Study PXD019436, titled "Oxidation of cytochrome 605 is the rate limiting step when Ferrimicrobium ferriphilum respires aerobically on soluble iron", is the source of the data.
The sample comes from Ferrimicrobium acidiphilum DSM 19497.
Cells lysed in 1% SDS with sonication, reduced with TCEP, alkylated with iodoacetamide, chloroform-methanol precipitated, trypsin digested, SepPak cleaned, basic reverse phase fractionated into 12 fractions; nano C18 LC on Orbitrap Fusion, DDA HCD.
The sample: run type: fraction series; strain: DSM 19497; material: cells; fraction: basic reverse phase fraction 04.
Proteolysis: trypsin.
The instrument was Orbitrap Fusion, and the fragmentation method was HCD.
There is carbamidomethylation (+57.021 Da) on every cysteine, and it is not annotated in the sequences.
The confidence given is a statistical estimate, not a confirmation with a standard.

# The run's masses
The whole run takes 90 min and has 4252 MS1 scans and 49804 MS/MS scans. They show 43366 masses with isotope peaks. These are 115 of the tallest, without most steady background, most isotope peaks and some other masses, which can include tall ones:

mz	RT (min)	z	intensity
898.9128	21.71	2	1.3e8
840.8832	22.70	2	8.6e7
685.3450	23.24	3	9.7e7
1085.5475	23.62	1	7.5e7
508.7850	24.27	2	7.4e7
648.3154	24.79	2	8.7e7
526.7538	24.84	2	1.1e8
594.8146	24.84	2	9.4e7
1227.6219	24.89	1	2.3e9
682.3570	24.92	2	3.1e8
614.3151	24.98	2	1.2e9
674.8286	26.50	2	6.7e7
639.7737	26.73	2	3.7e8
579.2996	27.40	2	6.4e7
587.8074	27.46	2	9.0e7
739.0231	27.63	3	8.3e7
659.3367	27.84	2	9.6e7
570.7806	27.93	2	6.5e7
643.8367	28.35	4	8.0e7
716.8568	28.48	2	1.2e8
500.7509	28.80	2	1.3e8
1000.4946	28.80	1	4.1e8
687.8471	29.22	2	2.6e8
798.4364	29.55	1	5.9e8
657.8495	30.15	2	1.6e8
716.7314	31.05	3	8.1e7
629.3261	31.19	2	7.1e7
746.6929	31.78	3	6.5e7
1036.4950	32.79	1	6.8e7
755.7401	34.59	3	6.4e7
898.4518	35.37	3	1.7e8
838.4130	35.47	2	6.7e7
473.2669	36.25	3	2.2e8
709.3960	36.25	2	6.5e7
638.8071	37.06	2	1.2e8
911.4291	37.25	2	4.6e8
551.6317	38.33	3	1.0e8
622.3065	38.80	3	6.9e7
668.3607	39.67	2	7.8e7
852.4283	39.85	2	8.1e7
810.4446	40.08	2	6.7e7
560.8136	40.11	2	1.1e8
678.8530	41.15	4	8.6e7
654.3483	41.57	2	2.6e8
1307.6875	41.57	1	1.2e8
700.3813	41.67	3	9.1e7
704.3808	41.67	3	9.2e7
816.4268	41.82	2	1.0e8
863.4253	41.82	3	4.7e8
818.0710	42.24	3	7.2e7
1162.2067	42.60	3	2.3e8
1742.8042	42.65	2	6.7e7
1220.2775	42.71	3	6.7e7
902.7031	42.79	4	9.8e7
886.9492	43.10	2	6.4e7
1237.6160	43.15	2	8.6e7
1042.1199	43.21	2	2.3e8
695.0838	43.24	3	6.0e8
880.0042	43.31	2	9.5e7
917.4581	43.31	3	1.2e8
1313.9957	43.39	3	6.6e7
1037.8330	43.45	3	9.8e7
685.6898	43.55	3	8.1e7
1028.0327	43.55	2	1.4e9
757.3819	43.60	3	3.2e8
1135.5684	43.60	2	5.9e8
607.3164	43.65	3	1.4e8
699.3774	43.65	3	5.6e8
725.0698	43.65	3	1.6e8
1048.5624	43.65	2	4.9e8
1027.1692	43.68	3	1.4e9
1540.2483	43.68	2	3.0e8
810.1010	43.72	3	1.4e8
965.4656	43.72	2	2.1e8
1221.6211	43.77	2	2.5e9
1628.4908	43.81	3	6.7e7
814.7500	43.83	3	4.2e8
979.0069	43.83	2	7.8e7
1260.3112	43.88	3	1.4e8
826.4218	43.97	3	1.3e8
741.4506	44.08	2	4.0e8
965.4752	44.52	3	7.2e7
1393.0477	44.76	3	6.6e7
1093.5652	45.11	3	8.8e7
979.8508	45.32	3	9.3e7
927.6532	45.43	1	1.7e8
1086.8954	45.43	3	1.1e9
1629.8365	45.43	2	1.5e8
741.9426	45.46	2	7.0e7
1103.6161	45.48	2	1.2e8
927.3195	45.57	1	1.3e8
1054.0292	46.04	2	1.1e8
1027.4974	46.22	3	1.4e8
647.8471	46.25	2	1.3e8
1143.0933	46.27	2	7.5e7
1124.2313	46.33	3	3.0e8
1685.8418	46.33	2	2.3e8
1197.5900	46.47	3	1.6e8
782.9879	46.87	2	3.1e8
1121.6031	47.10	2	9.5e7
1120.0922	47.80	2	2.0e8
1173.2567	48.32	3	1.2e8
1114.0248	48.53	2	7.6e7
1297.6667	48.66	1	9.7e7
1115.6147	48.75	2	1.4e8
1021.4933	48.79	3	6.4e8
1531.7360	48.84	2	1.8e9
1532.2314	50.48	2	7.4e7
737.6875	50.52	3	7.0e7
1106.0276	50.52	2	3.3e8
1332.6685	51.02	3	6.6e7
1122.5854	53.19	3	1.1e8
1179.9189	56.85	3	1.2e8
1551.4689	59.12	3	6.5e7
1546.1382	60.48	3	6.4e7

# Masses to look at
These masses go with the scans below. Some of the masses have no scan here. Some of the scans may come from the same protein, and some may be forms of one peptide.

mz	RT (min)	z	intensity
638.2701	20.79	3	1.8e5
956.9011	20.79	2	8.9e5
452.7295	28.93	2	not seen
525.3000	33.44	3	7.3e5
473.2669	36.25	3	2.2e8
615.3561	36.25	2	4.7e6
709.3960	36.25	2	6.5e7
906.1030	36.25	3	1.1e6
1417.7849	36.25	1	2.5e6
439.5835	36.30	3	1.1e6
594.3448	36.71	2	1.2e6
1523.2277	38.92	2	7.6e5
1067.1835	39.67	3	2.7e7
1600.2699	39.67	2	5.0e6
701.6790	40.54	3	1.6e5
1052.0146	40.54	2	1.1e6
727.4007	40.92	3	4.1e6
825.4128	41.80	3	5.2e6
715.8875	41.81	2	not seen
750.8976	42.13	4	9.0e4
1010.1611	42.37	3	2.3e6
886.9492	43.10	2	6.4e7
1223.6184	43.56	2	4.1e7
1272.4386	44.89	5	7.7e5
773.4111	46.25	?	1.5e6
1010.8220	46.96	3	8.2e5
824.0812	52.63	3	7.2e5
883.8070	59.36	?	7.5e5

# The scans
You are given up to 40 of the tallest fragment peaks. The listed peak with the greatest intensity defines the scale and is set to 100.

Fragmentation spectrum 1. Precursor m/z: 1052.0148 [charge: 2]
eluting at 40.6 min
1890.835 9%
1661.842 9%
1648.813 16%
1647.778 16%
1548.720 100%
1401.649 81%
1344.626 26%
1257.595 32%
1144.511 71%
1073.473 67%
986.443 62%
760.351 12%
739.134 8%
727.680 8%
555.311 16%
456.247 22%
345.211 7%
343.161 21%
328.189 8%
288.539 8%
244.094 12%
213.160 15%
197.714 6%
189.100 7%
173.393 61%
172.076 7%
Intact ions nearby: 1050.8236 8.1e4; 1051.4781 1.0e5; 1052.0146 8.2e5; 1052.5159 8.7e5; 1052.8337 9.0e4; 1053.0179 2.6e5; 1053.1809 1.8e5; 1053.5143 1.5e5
Matches:
#1 LVDQVFGSLASPEYVCYR, near certain
Fragment annotation: 213.160 -> b2, 244.094 -> DQ internal, 328.189 -> b3, 343.161 -> VDQ internal, 456.247 -> b4, 555.311 -> b5, 760.351 -> y5, 986.443 -> y7, 1073.473 -> y8, 1144.511 -> y9, 1257.595 -> y10, 1344.626 -> y11, 1401.649 -> y12, 1548.720 -> y13, 1647.778 -> y14

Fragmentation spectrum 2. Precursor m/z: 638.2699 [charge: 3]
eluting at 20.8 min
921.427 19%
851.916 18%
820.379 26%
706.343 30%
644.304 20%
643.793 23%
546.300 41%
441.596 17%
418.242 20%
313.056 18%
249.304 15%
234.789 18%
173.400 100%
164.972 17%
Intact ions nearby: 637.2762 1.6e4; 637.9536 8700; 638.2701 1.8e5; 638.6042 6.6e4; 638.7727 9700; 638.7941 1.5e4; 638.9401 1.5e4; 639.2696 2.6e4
Matches:
#1 MTCESPGTGATNCGAGVSR, very likely
Fragment annotation: 418.242 -> y4, 546.300 -> y6, 643.793 -> y14-H2O++, 644.304 -> y14-NH3++, 706.343 -> y7, 820.379 -> y8, 921.427 -> y9

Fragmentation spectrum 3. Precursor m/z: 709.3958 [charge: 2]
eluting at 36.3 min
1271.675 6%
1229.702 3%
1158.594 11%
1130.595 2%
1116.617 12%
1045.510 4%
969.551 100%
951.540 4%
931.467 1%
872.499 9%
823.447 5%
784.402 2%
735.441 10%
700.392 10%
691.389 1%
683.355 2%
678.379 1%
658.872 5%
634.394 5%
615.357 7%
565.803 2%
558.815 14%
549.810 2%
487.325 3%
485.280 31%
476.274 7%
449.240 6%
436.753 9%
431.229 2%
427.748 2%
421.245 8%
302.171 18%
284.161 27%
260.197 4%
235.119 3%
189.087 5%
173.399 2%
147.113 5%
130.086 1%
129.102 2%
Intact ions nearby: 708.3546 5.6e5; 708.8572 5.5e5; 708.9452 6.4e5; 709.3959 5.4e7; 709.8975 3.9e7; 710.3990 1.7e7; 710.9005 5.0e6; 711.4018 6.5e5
Matches:
#1 TSLFPHTFGGIIK, near certain
Fragment annotation: 129.102 -> y1-H2O, 130.086 -> y1-NH3, 147.113 -> y1, 189.087 -> b2, 235.119 -> PH internal, 260.197 -> y2, 284.161 -> b3-H2O, 302.171 -> b3, 421.245 -> a4, 427.748 -> y8-H2O++, 431.229 -> b4-H2O, 436.753 -> y8++, 449.240 -> b4, 476.274 -> y9-H2O++, 485.280 -> y9++, 487.325 -> y5, 549.810 -> y10-H2O++, 558.815 -> y10++, 615.357 -> y11++, 634.394 -> y6, 658.872 -> y12++, 683.355 -> b6, 700.392 -> p-H2O++, 735.441 -> y7, 784.402 -> b7, 872.499 -> y8, 931.467 -> b8, 951.540 -> y9-H2O, 969.551 -> y9, 1045.510 -> b10, 1116.617 -> y10, 1130.595 -> a11, 1158.594 -> b11, 1229.702 -> y11, 1271.675 -> b12

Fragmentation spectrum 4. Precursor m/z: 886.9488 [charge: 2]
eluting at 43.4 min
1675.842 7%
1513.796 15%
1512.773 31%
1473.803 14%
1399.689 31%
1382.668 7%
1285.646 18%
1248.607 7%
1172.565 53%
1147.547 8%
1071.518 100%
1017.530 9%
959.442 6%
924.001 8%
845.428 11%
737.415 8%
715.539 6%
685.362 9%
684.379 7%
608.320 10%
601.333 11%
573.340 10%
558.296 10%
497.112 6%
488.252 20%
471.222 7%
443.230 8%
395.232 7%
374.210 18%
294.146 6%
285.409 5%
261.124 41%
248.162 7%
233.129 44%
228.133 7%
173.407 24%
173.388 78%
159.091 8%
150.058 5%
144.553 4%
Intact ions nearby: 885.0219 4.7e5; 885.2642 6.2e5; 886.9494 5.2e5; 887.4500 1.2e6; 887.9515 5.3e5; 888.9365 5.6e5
Matches:
#1 PYLNLTPETWYFTK, near certain
Fragment annotation: 159.091 -> immonium W, 228.133 -> LN internal, 233.129 -> a2, 248.162 -> y2, 261.124 -> b2, 374.210 -> b3, 395.232 -> y3, 471.222 -> b4-NH3, 488.252 -> b4, 558.296 -> y4, 573.340 -> a5, 601.333 -> b5, 684.379 -> b6-H2O, 685.362 -> b6-NH3, 845.428 -> y6, 1071.518 -> y8, 1172.565 -> y9, 1285.646 -> y10, 1382.668 -> y11-NH3, 1399.689 -> y11, 1512.773 -> y12, 1675.842 -> y13

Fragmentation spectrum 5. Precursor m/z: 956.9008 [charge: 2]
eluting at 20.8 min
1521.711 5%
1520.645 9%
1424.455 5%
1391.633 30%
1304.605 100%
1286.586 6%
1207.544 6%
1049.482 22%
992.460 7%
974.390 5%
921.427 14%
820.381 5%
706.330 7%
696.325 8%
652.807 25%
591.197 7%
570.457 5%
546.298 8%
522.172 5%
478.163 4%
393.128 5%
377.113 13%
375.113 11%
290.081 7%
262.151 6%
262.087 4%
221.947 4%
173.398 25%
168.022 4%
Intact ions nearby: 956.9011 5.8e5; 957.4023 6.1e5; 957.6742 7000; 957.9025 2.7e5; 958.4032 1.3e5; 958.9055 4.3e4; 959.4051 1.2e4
Same neutral mass as scan 2, in a different charge state and at about the same time. Recurring here: that scan's y6, y7, y8 and y9.
Matches:
#1 MTCESPGTGATNCGAGVSR, near certain
Fragment annotation: 262.087 -> TC internal, 262.151 -> y2, 290.081 -> CE internal, 375.113 -> b3-H2O, 377.113 -> CES internal, 393.128 -> b3, 478.163 -> TCES internal, 522.172 -> b4, 546.298 -> y6, 591.197 -> b5-H2O, 652.807 -> y14++, 696.325 -> y15++, 706.330 -> y7, 820.381 -> y8, 921.427 -> y9, 974.390 -> b10-H2O, 992.460 -> y10, 1049.482 -> y11, 1207.544 -> y13, 1286.586 -> y14-H2O, 1304.605 -> y14, 1391.633 -> y15

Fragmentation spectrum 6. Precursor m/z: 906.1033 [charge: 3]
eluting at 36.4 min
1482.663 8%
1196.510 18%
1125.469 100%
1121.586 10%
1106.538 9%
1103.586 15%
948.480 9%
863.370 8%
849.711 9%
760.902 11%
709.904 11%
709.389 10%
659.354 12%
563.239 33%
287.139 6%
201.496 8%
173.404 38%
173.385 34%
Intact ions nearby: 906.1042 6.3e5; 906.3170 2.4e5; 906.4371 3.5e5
Matches:
#1 ITLSSASFNTVITNAAPCTSSQASCK, toss-up
Fragment annotation: 563.239 -> y10++, 1103.586 -> b11-H2O, 1121.586 -> b11, 1125.469 -> y10, 1196.510 -> y11

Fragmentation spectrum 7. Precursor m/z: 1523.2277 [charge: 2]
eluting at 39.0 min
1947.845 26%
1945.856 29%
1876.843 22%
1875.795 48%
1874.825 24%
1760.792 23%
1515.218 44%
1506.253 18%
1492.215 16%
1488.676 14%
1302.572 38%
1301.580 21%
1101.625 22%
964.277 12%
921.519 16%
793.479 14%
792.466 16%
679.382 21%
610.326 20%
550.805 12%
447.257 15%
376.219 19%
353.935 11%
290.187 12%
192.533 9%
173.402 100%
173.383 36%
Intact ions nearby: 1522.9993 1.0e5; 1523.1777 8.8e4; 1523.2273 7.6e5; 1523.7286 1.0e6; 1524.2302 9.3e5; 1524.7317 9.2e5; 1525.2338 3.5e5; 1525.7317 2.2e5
Matches:
#1 GLALNLNLQYANGNTSVTQ[Deamidated]EM[Oxidation]DAYASAAK, likely
#2 GLALNLNLQYANGN[Deamidated]TSVTQEM[Oxidation]DAYASAAK, long shot
The peaks do not settle the modification site.
Fragment annotation under the best match: 376.219 -> y4, 447.257 -> y5, 610.326 -> y6, 679.382 -> b7-NH3, 792.466 -> b8-NH3, 1302.572 -> y12, 1488.676 -> y14, 1760.792 -> y17, 1874.825 -> y18, 1945.856 -> y19

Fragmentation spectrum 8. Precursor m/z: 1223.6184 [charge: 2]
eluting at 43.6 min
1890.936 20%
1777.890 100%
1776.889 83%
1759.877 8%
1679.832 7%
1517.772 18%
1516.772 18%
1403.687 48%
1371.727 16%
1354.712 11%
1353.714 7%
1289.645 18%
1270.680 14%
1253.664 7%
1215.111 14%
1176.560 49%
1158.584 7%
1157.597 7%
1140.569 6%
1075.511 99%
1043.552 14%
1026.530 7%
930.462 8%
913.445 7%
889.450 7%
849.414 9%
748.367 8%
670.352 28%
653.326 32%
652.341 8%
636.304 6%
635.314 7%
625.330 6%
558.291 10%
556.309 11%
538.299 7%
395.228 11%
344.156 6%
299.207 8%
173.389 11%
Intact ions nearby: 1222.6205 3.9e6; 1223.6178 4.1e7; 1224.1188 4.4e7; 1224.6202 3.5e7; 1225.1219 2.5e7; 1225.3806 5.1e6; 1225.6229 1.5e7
Matches:
#1 LGGVTQNPYLNLTPETW[Trp->Kynurenin]YFTK, very likely
Fragment annotation: 344.156 -> TQN internal, 395.228 -> y3, 538.299 -> b6-H2O, 556.309 -> b6, 558.291 -> y4, 652.341 -> b7-H2O, 653.326 -> b7-NH3, 670.352 -> b7, 748.367 -> y5, 849.414 -> y6, 913.445 -> b9-NH3, 930.462 -> b9, 1026.530 -> b10-NH3, 1043.552 -> b10, 1075.511 -> y8, 1140.569 -> b11-NH3, 1157.597 -> b11, 1176.560 -> y9, 1215.111 -> p-NH3++, 1253.664 -> b12-NH3, 1270.680 -> b12, 1289.645 -> y10, 1353.714 -> b13-H2O, 1354.712 -> b13-NH3, 1371.727 -> b13, 1403.687 -> y11, 1516.772 -> y12, 1517.772 -> y12 13C, 1679.832 -> y13, 1776.889 -> y14, 1777.890 -> y14 13C, 1890.936 -> y15

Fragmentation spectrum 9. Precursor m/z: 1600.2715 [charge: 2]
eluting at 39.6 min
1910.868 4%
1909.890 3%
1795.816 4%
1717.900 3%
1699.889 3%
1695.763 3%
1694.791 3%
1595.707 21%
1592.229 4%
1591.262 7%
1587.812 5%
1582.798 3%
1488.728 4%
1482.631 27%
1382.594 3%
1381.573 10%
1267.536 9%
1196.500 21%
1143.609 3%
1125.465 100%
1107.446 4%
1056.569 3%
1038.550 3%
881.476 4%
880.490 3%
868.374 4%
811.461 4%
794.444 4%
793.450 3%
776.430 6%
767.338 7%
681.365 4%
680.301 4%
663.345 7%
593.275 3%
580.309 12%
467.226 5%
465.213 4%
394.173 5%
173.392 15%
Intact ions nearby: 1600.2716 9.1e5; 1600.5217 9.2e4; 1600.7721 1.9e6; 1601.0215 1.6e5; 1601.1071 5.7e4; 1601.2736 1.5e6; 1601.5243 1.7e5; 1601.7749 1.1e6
Matches:
#1 QAGINITLSSASFNTVITNAAPCTSSQASCK, near certain
Fragment annotation: 394.173 -> y3, 465.213 -> y4, 467.226 -> b5-NH3, 580.309 -> b6-NH3, 593.275 -> y5, 680.301 -> y6, 681.365 -> b7-NH3, 767.338 -> y7, 793.450 -> b8-H2O, 794.444 -> b8-NH3, 811.461 -> b8, 868.374 -> y8, 880.490 -> b9-H2O, 881.476 -> b9-NH3, 1038.550 -> b11-H2O, 1056.569 -> b11, 1107.446 -> y10-H2O, 1125.465 -> y10, 1143.609 -> b12, 1196.500 -> y11, 1267.536 -> y12, 1381.573 -> y13, 1482.631 -> y14, 1488.728 -> b15-NH3, 1587.812 -> b16-NH3, 1591.262 -> p-H2O++, 1595.707 -> y15, 1694.791 -> y16, 1699.889 -> b17-H2O, 1717.900 -> b17, 1795.816 -> y17, 1909.890 -> y18

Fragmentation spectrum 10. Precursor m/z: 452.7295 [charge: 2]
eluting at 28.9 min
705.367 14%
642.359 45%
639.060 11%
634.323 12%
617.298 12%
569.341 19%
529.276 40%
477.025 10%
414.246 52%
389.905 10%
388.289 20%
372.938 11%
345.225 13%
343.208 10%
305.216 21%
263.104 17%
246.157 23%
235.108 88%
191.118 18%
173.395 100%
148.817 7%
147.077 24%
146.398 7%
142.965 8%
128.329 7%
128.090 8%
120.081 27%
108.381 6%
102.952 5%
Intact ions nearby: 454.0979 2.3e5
Matches:
#1 DFLDAPAR, near certain
Fragment annotation: 120.081 -> immonium F, 235.108 -> a2, 246.157 -> y2, 263.104 -> b2, 343.208 -> y3, 414.246 -> y4, 529.276 -> y5, 642.359 -> y6

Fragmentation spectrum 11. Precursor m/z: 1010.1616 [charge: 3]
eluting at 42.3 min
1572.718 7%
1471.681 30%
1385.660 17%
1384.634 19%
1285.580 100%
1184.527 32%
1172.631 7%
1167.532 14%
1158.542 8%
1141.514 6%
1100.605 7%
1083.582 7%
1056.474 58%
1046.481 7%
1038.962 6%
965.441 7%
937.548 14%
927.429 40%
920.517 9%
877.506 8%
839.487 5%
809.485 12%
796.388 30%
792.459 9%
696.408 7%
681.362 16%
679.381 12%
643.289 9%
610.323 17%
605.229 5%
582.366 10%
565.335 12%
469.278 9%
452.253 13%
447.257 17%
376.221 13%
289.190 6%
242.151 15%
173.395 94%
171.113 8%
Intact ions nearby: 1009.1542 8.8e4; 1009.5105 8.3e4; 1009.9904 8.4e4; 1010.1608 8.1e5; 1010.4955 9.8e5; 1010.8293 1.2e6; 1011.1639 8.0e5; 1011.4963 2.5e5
Matches:
#1 GLALNLNLQYANGNTSVTQEMDAYASAAK, near certain
Fragment annotation: 171.113 -> b2, 242.151 -> b3, 289.190 -> y3, 376.221 -> y4, 447.257 -> y5, 452.253 -> b5-NH3, 469.278 -> b5, 565.335 -> b6-NH3, 582.366 -> b6, 610.323 -> y6, 643.289 -> y12++, 679.381 -> b7-NH3, 681.362 -> y7, 696.408 -> b7, 792.459 -> b8-NH3, 796.388 -> y8, 809.485 -> b8, 920.517 -> b9-NH3, 927.429 -> y9, 937.548 -> b9, 1046.481 -> y20++, 1056.474 -> y10, 1083.582 -> b10-NH3, 1100.605 -> b10, 1158.542 -> y22-NH3++, 1184.527 -> y11, 1285.580 -> y12, 1384.634 -> y13, 1385.660 -> y26-NH3++, 1471.681 -> y14, 1572.718 -> y15

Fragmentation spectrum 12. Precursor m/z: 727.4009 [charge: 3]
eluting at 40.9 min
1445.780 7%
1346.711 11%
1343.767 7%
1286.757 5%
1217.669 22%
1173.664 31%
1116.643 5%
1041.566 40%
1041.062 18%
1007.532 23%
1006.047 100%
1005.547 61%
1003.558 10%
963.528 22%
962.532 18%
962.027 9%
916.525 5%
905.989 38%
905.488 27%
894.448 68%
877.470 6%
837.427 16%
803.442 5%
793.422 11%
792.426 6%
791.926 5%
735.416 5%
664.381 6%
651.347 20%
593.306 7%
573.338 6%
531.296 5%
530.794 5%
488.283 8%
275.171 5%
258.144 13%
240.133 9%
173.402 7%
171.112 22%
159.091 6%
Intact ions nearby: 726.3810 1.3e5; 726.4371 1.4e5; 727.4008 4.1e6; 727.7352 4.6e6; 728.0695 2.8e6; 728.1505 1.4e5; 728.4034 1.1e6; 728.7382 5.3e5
Matches:
#1 VASIGGLHVEPLIGWYNVQK, near certain
Fragment annotation: 159.091 -> immonium W, 171.112 -> b2, 240.133 -> b3-H2O, 258.144 -> b3, 275.171 -> y2, 488.283 -> y4, 530.794 -> b11++, 531.296 -> b11++ 13C, 651.347 -> y5, 735.416 -> b8, 791.926 -> y13++, 792.426 -> y13++ 13C, 837.427 -> y6, 894.448 -> y7, 905.488 -> y16++, 905.989 -> y16++ 13C, 962.027 -> y17++, 962.532 -> y17++ 13C, 963.528 -> b10, 1005.547 -> y18++, 1006.047 -> y18++ 13C, 1007.532 -> y8, 1041.062 -> y19++, 1041.566 -> y19++ 13C, 1173.664 -> b12, 1217.669 -> y10, 1286.757 -> b13, 1343.767 -> b14, 1346.711 -> y11, 1445.780 -> y12

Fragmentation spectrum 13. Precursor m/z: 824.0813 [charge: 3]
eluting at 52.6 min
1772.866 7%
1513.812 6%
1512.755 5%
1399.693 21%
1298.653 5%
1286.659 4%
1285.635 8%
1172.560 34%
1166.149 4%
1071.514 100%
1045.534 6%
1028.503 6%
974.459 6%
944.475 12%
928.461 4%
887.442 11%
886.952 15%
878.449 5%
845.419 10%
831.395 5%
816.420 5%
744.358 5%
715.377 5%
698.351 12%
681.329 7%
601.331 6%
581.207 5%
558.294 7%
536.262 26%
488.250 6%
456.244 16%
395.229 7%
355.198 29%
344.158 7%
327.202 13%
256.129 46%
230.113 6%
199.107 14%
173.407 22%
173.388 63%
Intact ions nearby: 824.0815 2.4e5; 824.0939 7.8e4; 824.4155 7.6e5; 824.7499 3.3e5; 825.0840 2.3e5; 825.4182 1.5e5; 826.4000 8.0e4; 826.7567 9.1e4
Against scan 4, the neutral mass is about 697.34 Da heavier. Recurring here: that scan's y3, y4, y6, y8, y9, y10, y11 and y12. Shifted by that mass: scan 4's b5 to 1298.653 (b12 here).
Matches:
#1 [Formyl]-LGGVTQNPYLNLTPETWYFTK, very likely
Fragment annotation: 199.107 -> b2, 230.113 -> TQ internal, 256.129 -> b3, 327.202 -> a4, 344.158 -> TQN internal, 355.198 -> b4, 395.229 -> y3, 456.244 -> b5, 488.250 -> NPYL internal, 536.262 -> y8++, 558.294 -> y4, 601.331 -> PYLNL internal, 681.329 -> b7-NH3, 698.351 -> b7, 744.358 -> y5, 845.419 -> y6, 878.449 -> y14-NH3++, 886.952 -> y14++, 974.459 -> y7, 1071.514 -> y8, 1172.560 -> y9, 1285.635 -> y10, 1298.653 -> b12, 1399.693 -> y11, 1512.755 -> y12, 1772.866 -> y14

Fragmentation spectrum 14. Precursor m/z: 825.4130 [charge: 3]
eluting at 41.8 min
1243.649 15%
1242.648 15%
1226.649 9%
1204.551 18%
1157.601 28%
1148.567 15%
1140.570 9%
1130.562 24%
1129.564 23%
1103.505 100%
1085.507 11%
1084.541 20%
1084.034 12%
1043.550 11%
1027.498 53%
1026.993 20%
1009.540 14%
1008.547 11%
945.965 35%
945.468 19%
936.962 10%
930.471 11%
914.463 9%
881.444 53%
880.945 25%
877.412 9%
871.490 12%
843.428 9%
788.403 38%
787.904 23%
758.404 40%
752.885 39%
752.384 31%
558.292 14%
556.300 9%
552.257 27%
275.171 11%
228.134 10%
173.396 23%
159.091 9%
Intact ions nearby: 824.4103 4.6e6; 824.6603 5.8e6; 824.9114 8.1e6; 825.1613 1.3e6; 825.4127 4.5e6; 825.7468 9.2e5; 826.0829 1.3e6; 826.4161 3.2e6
Matches:
#1 LGGVTQNPYLNLTPETW[Dioxidation]YFTK, toss-up
Fragment annotation: 159.091 -> immonium W, 228.134 -> b3, 552.257 -> y8++, 556.300 -> b6, 558.292 -> y4, 877.412 -> y6, 930.471 -> b9, 1043.550 -> b10, 1085.507 -> y8-H2O, 1103.505 -> y8, 1140.570 -> b11-NH3, 1157.601 -> b11, 1204.551 -> y9

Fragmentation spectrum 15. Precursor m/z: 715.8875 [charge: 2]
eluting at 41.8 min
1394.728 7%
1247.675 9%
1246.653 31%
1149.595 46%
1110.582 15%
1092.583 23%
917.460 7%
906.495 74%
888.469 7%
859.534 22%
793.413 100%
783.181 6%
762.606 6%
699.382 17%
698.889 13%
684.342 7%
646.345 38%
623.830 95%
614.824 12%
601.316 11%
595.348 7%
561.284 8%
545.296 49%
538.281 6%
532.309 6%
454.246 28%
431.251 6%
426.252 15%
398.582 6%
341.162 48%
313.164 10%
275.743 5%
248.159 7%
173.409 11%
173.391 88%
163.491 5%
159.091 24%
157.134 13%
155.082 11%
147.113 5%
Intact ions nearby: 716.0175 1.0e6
Matches:
#1 ALPGWLFTPEATK, near certain
Fragment annotation: 147.113 -> y1, 155.082 -> PG internal, 157.134 -> a2, 159.091 -> immonium W, 248.159 -> y2, 341.162 -> PGW internal, 454.246 -> LPGW internal, 538.281 -> y9-NH3++, 545.296 -> y5, 601.316 -> PGWLF internal, 614.824 -> y11-H2O++, 623.830 -> y11++, 646.345 -> y6, 793.413 -> y7, 906.495 -> y8, 1092.583 -> y9, 1149.595 -> y10, 1246.653 -> y11

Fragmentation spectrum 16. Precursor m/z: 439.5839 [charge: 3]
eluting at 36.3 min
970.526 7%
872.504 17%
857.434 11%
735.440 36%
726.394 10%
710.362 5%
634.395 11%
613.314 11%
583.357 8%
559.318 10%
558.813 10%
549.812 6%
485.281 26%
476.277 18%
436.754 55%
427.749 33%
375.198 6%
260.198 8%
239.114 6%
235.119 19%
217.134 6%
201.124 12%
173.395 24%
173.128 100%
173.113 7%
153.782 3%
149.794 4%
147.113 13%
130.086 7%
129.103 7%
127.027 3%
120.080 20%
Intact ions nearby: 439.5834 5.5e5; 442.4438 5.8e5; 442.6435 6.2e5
Against scan 3, the neutral mass is about 101.05 Da lighter. Recurring here: scan 3's y1, y2, y6, y7, y8, y8++, y9++ and y10++. Shifted by that mass: that scan's b3 to 201.124 (b2 here).
Matches:
#1 SLFPHTFGGIIK, near certain
Fragment annotation: 120.080 -> immonium F, 129.103 -> y1-H2O, 130.086 -> y1-NH3, 147.113 -> y1, 173.128 -> a2, 201.124 -> b2, 235.119 -> PH internal, 239.114 -> HT internal, 260.198 -> y2, 427.749 -> y8-H2O++, 436.754 -> y8++, 476.277 -> y9-H2O++, 485.281 -> y9++, 549.812 -> y10-H2O++, 558.813 -> y10++, 559.318 -> y10++ 13C, 634.395 -> y6, 735.440 -> y7, 872.504 -> y8

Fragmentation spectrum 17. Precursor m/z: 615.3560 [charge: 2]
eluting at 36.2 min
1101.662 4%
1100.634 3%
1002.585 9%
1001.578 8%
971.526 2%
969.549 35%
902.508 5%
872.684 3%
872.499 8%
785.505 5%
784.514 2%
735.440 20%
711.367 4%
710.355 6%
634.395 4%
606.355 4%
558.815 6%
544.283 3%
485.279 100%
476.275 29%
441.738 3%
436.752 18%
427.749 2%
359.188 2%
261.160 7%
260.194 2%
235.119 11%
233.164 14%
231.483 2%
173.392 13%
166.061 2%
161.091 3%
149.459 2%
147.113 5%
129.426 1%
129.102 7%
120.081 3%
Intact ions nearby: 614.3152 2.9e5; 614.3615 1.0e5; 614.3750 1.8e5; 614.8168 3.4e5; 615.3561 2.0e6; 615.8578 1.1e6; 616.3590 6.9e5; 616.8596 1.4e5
Relative to scan 16, the neutral mass is about 87.03 Da lighter. Shared peaks include scan 16's y1, y2, y6, y7, y8, y8++, y9++ and y10++.
Matches:
#1 LFPHTFGGIIK, near certain
Fragment annotation: 120.081 -> immonium F, 129.102 -> y1-H2O, 147.113 -> y1, 233.164 -> a2, 235.119 -> PH internal, 260.194 -> y2, 261.160 -> b2, 427.749 -> y8-H2O++, 436.752 -> y8++, 476.275 -> y9-H2O++, 485.279 -> y9++, 558.815 -> y10++, 606.355 -> p-H2O++, 634.395 -> y6, 735.440 -> y7, 872.499 -> y8, 969.549 -> y9

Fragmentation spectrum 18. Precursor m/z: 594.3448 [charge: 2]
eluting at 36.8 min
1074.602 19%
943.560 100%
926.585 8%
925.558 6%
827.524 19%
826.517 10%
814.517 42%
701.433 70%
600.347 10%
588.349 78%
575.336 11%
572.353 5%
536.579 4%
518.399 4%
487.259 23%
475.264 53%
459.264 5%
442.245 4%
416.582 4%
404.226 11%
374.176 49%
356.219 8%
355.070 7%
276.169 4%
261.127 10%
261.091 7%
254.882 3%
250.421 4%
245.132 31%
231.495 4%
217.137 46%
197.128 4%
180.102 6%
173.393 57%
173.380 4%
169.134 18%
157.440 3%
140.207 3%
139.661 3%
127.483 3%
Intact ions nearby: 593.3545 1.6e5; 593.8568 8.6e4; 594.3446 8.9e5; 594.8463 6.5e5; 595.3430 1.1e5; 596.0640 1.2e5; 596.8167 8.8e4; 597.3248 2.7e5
Matches:
#1 IMELLIAQTR, near certain
Fragment annotation: 217.137 -> a2, 245.132 -> b2, 261.091 -> ME internal, 276.169 -> y2, 356.219 -> ELL internal, 374.176 -> b3, 404.226 -> y3, 459.264 -> a4, 475.264 -> y4, 487.259 -> b4, 572.353 -> a5, 588.349 -> y5, 600.347 -> b5, 701.433 -> y6, 814.517 -> y7, 943.560 -> y8, 1074.602 -> y9

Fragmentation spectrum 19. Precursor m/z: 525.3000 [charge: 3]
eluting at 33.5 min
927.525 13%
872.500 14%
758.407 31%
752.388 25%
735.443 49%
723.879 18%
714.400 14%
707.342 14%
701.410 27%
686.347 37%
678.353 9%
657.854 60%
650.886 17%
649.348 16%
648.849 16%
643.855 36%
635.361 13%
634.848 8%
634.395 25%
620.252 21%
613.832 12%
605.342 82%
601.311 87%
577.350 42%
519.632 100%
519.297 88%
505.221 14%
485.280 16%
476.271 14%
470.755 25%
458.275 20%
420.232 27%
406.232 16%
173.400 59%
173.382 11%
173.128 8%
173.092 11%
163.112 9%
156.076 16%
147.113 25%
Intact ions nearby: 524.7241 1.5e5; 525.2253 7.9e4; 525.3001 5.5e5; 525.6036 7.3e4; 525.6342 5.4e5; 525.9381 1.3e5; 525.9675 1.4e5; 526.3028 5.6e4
Compared with scan 3, this peptide measures about 156.10 Da heavier. The peaks in common include that scan's y1, y6, y7, y8 and y9++. Shifted by that mass: that scan's b3 to 458.275 (b4 here), b4 to 605.342 (b5 here).
Matches:
#1 RTSLFPHTFGGIIK, near certain
Fragment annotation: 147.113 -> y1, 420.232 -> b7++, 458.275 -> b4, 470.755 -> b8++, 485.280 -> y9++, 519.297 -> p-H2O+++, 519.632 -> p-NH3+++, 577.350 -> a5, 601.311 -> b11++, 605.342 -> b5, 634.395 -> y6, 648.849 -> b12-H2O++, 649.348 -> b12-H2O++ 13C, 657.854 -> b12++, 714.400 -> b13++, 735.443 -> y7, 872.500 -> y8

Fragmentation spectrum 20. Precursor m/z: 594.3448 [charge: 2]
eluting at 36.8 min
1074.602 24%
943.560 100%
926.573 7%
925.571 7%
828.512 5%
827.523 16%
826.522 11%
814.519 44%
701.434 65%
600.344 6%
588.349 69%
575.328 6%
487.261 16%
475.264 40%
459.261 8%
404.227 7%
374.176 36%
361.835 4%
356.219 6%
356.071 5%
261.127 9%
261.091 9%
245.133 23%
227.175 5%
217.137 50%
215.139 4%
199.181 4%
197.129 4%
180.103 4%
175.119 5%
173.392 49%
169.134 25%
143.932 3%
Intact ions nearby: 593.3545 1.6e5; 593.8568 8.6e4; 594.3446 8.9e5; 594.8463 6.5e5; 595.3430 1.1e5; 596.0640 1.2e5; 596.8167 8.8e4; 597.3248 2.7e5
Same precursor as scan 18 and at about the same time. Recurring here: scan 18's b5, y3, y4, y5, y6, y7, y8 and y9.
Matches:
#1 IMELLIAQTR, near certain
Fragment annotation: 175.119 -> y1, 199.181 -> LL-CO internal, 217.137 -> a2, 227.175 -> LL internal, 245.133 -> b2, 261.091 -> ME internal, 356.219 -> ELL internal, 374.176 -> b3, 404.227 -> y3, 475.264 -> y4, 487.261 -> b4, 588.349 -> y5, 600.344 -> b5, 701.434 -> y6, 814.519 -> y7, 943.560 -> y8, 1074.602 -> y9

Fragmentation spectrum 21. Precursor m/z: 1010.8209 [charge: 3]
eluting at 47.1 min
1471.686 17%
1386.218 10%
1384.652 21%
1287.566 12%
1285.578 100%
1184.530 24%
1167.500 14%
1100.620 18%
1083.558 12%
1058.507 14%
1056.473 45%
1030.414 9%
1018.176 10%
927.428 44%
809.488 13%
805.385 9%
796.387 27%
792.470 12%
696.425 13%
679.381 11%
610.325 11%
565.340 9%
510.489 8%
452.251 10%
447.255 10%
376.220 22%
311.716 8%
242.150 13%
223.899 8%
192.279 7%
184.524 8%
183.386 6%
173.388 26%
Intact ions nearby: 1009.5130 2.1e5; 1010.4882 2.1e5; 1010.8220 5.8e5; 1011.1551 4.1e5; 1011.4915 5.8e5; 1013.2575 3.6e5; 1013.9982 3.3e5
Matches:
#1 GLALNLNLQYAN[Deamidated]GNTSVTQEMDAYASAAK isolated at M+1, likely
#2 GLALNLNLQYANGN[Deamidated]TSVTQEMDAYASAAK isolated at M+1, long shot
#3 GLALNLNLQYAN[Deamidated]GN[Deamidated]TSVTQEMDAYASAAK, long shot
The extra dalton could be deamidation or an isotope peak.
Fragment annotation under the best match: 242.150 -> b3, 376.220 -> y4, 447.255 -> y5, 452.251 -> b5-NH3, 565.340 -> b6-NH3, 610.325 -> y6, 679.381 -> b7-NH3, 792.470 -> b8-NH3, 796.387 -> y8, 809.488 -> b8, 927.428 -> y9, 1056.473 -> y10, 1100.620 -> b10, 1167.500 -> y11-NH3, 1184.530 -> y11, 1285.578 -> y12, 1384.652 -> y13, 1471.686 -> y14

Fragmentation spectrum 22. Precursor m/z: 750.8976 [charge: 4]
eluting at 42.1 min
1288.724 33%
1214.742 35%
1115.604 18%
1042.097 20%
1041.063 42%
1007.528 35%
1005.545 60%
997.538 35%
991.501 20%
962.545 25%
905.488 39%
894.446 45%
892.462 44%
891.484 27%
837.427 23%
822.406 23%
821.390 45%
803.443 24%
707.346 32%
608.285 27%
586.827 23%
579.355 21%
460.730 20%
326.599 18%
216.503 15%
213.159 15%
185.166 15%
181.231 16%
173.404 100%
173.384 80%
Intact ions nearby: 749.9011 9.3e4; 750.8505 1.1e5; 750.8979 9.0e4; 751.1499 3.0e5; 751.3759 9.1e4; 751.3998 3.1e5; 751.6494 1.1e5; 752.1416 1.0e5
Relative to scan 12, the neutral mass is about 820.38 Da heavier. The peaks in common include that scan's y6, y7, y8, y16++, y18++ and y19++. Moved by the same mass: that scan's b2 to 991.501 (b10 here).
Matches:
#1 DHQGAVVNVASIGGLHVEPLIGWYNVQK, very likely
Fragment annotation: 460.730 -> b9++, 608.285 -> b6, 707.346 -> b7, 821.390 -> b8, 837.427 -> y6, 892.462 -> b18++, 894.446 -> y7, 905.488 -> y16++, 991.501 -> b10, 997.538 -> b20++, 1005.545 -> y18++, 1007.528 -> y8, 1041.063 -> y19++

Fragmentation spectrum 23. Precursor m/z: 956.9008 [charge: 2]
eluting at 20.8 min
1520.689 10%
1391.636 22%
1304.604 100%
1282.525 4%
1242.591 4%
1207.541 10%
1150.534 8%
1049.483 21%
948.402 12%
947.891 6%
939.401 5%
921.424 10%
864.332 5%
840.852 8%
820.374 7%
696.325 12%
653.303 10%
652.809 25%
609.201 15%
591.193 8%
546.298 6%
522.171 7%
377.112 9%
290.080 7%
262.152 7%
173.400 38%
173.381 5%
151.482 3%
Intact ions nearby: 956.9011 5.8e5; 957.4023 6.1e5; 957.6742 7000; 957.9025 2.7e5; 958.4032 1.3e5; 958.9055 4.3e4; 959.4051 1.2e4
The same precursor as scan 5 and at about the same time. The peaks in common include that scan's y8, y9, y11, y13, y14, y14++, y15 and y15++.
Matches:
#1 MTCESPGTGATNCGAGVSR, near certain
Fragment annotation: 262.152 -> y2, 290.080 -> CE internal, 377.112 -> CES internal, 522.171 -> b4, 546.298 -> y6, 591.193 -> b5-H2O, 609.201 -> b5, 652.809 -> y14++, 696.325 -> y15++, 820.374 -> y8, 840.852 -> y17++, 864.332 -> b8, 921.424 -> y9, 947.891 -> p-H2O++, 948.402 -> p-NH3++, 1049.483 -> y11, 1150.534 -> y12, 1207.541 -> y13, 1304.604 -> y14, 1391.636 -> y15, 1520.689 -> y16

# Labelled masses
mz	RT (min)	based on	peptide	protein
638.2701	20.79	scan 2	MTCESPGTGATNCGAGVSR	oppA
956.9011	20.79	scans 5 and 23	MTCESPGTGATNCGAGVSR	oppA
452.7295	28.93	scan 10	DFLDAPAR	Anion-transporting ATPase (A0A0D8FVU0)
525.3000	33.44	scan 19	RTSLFPHTFGGIIK	DUF1634 domain-containing protein (A0A0D8FT74)
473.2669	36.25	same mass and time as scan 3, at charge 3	TSLFPHTFGGIIK	DUF1634 domain-containing protein (A0A0D8FT74)
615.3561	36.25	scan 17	LFPHTFGGIIK	DUF1634 domain-containing protein (A0A0D8FT74)
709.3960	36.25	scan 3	TSLFPHTFGGIIK	DUF1634 domain-containing protein (A0A0D8FT74)
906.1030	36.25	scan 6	ITLSSASFNTVITNAAPCTSSQASCK (uncertain)	oppA, if the peptide is right
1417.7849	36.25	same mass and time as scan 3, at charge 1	TSLFPHTFGGIIK	DUF1634 domain-containing protein (A0A0D8FT74)
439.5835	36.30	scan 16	SLFPHTFGGIIK	DUF1634 domain-containing protein (A0A0D8FT74)
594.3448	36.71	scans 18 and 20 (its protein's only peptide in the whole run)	IMELLIAQTR	ydgJ (rests on one peptide)
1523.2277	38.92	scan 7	GLALNLNLQYANGNTSVTQ[Deamidated]EM[Oxidation]DAYASAAK (uncertain)	oppA, if the peptide is right
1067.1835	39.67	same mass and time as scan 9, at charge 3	QAGINITLSSASFNTVITNAAPCTSSQASCK	oppA
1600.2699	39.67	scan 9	QAGINITLSSASFNTVITNAAPCTSSQASCK	oppA
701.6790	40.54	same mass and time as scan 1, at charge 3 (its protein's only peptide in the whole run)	LVDQVFGSLASPEYVCYR	Uncharacterized protein (A0A0D8FWR4) (rests on one peptide)
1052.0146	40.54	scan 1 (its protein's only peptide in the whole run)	LVDQVFGSLASPEYVCYR	Uncharacterized protein (A0A0D8FWR4) (rests on one peptide)
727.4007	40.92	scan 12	VASIGGLHVEPLIGWYNVQK	budC
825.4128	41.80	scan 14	LGGVTQNPYLNLTPETW[Dioxidation]YFTK (only a guess)	oppA, if the peptide is right
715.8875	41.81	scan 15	ALPGWLFTPEATK	Anion-transporting ATPase (A0A0D8FVU0)
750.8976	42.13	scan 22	DHQGAVVNVASIGGLHVEPLIGWYNVQK	budC
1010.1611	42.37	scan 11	GLALNLNLQYANGNTSVTQEMDAYASAAK	oppA
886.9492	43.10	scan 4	PYLNLTPETWYFTK	oppA
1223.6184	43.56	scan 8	LGGVTQNPYLNLTPETW[Trp->Kynurenin]YFTK	oppA
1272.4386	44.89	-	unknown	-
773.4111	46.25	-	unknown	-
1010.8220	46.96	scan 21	GLALNLNLQYAN[Deamidated]GNTSVTQEMDAYASAAK isolated at M+1 (uncertain)	oppA
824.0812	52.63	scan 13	[Formyl]-LGGVTQNPYLNLTPETWYFTK	oppA
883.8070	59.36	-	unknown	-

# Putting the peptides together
- Scans 2, 4, 5, 8, 9, 11, 13, 21 and 23: 5 peptides of Periplasmic oligopeptide-binding protein (oppA, A0A0D8FXN5). These scans cover residues 441-519 and 606-626 of its 626 residues. Scans 6, 7 and 14 may belong here too.
- Scans 3, 16, 17 and 19: 4 peptides of DUF1634 domain-containing protein (FEAC_19260, A0A0D8FT74). These scans cover residues 69-82 of its 146 residues.
- Scans 10 and 15: 2 peptides of Anion-transporting ATPase (FEAC_18510, A0A0D8FVU0). These scans cover residues 159-166 and 279-291 of its 382 residues.
- Scans 12 and 22: 2 peptides of Diacetyl reductase [(S)-acetoin forming] (budC, A0A0D8FRR9). These scans cover residues 131-158 of its 249 residues.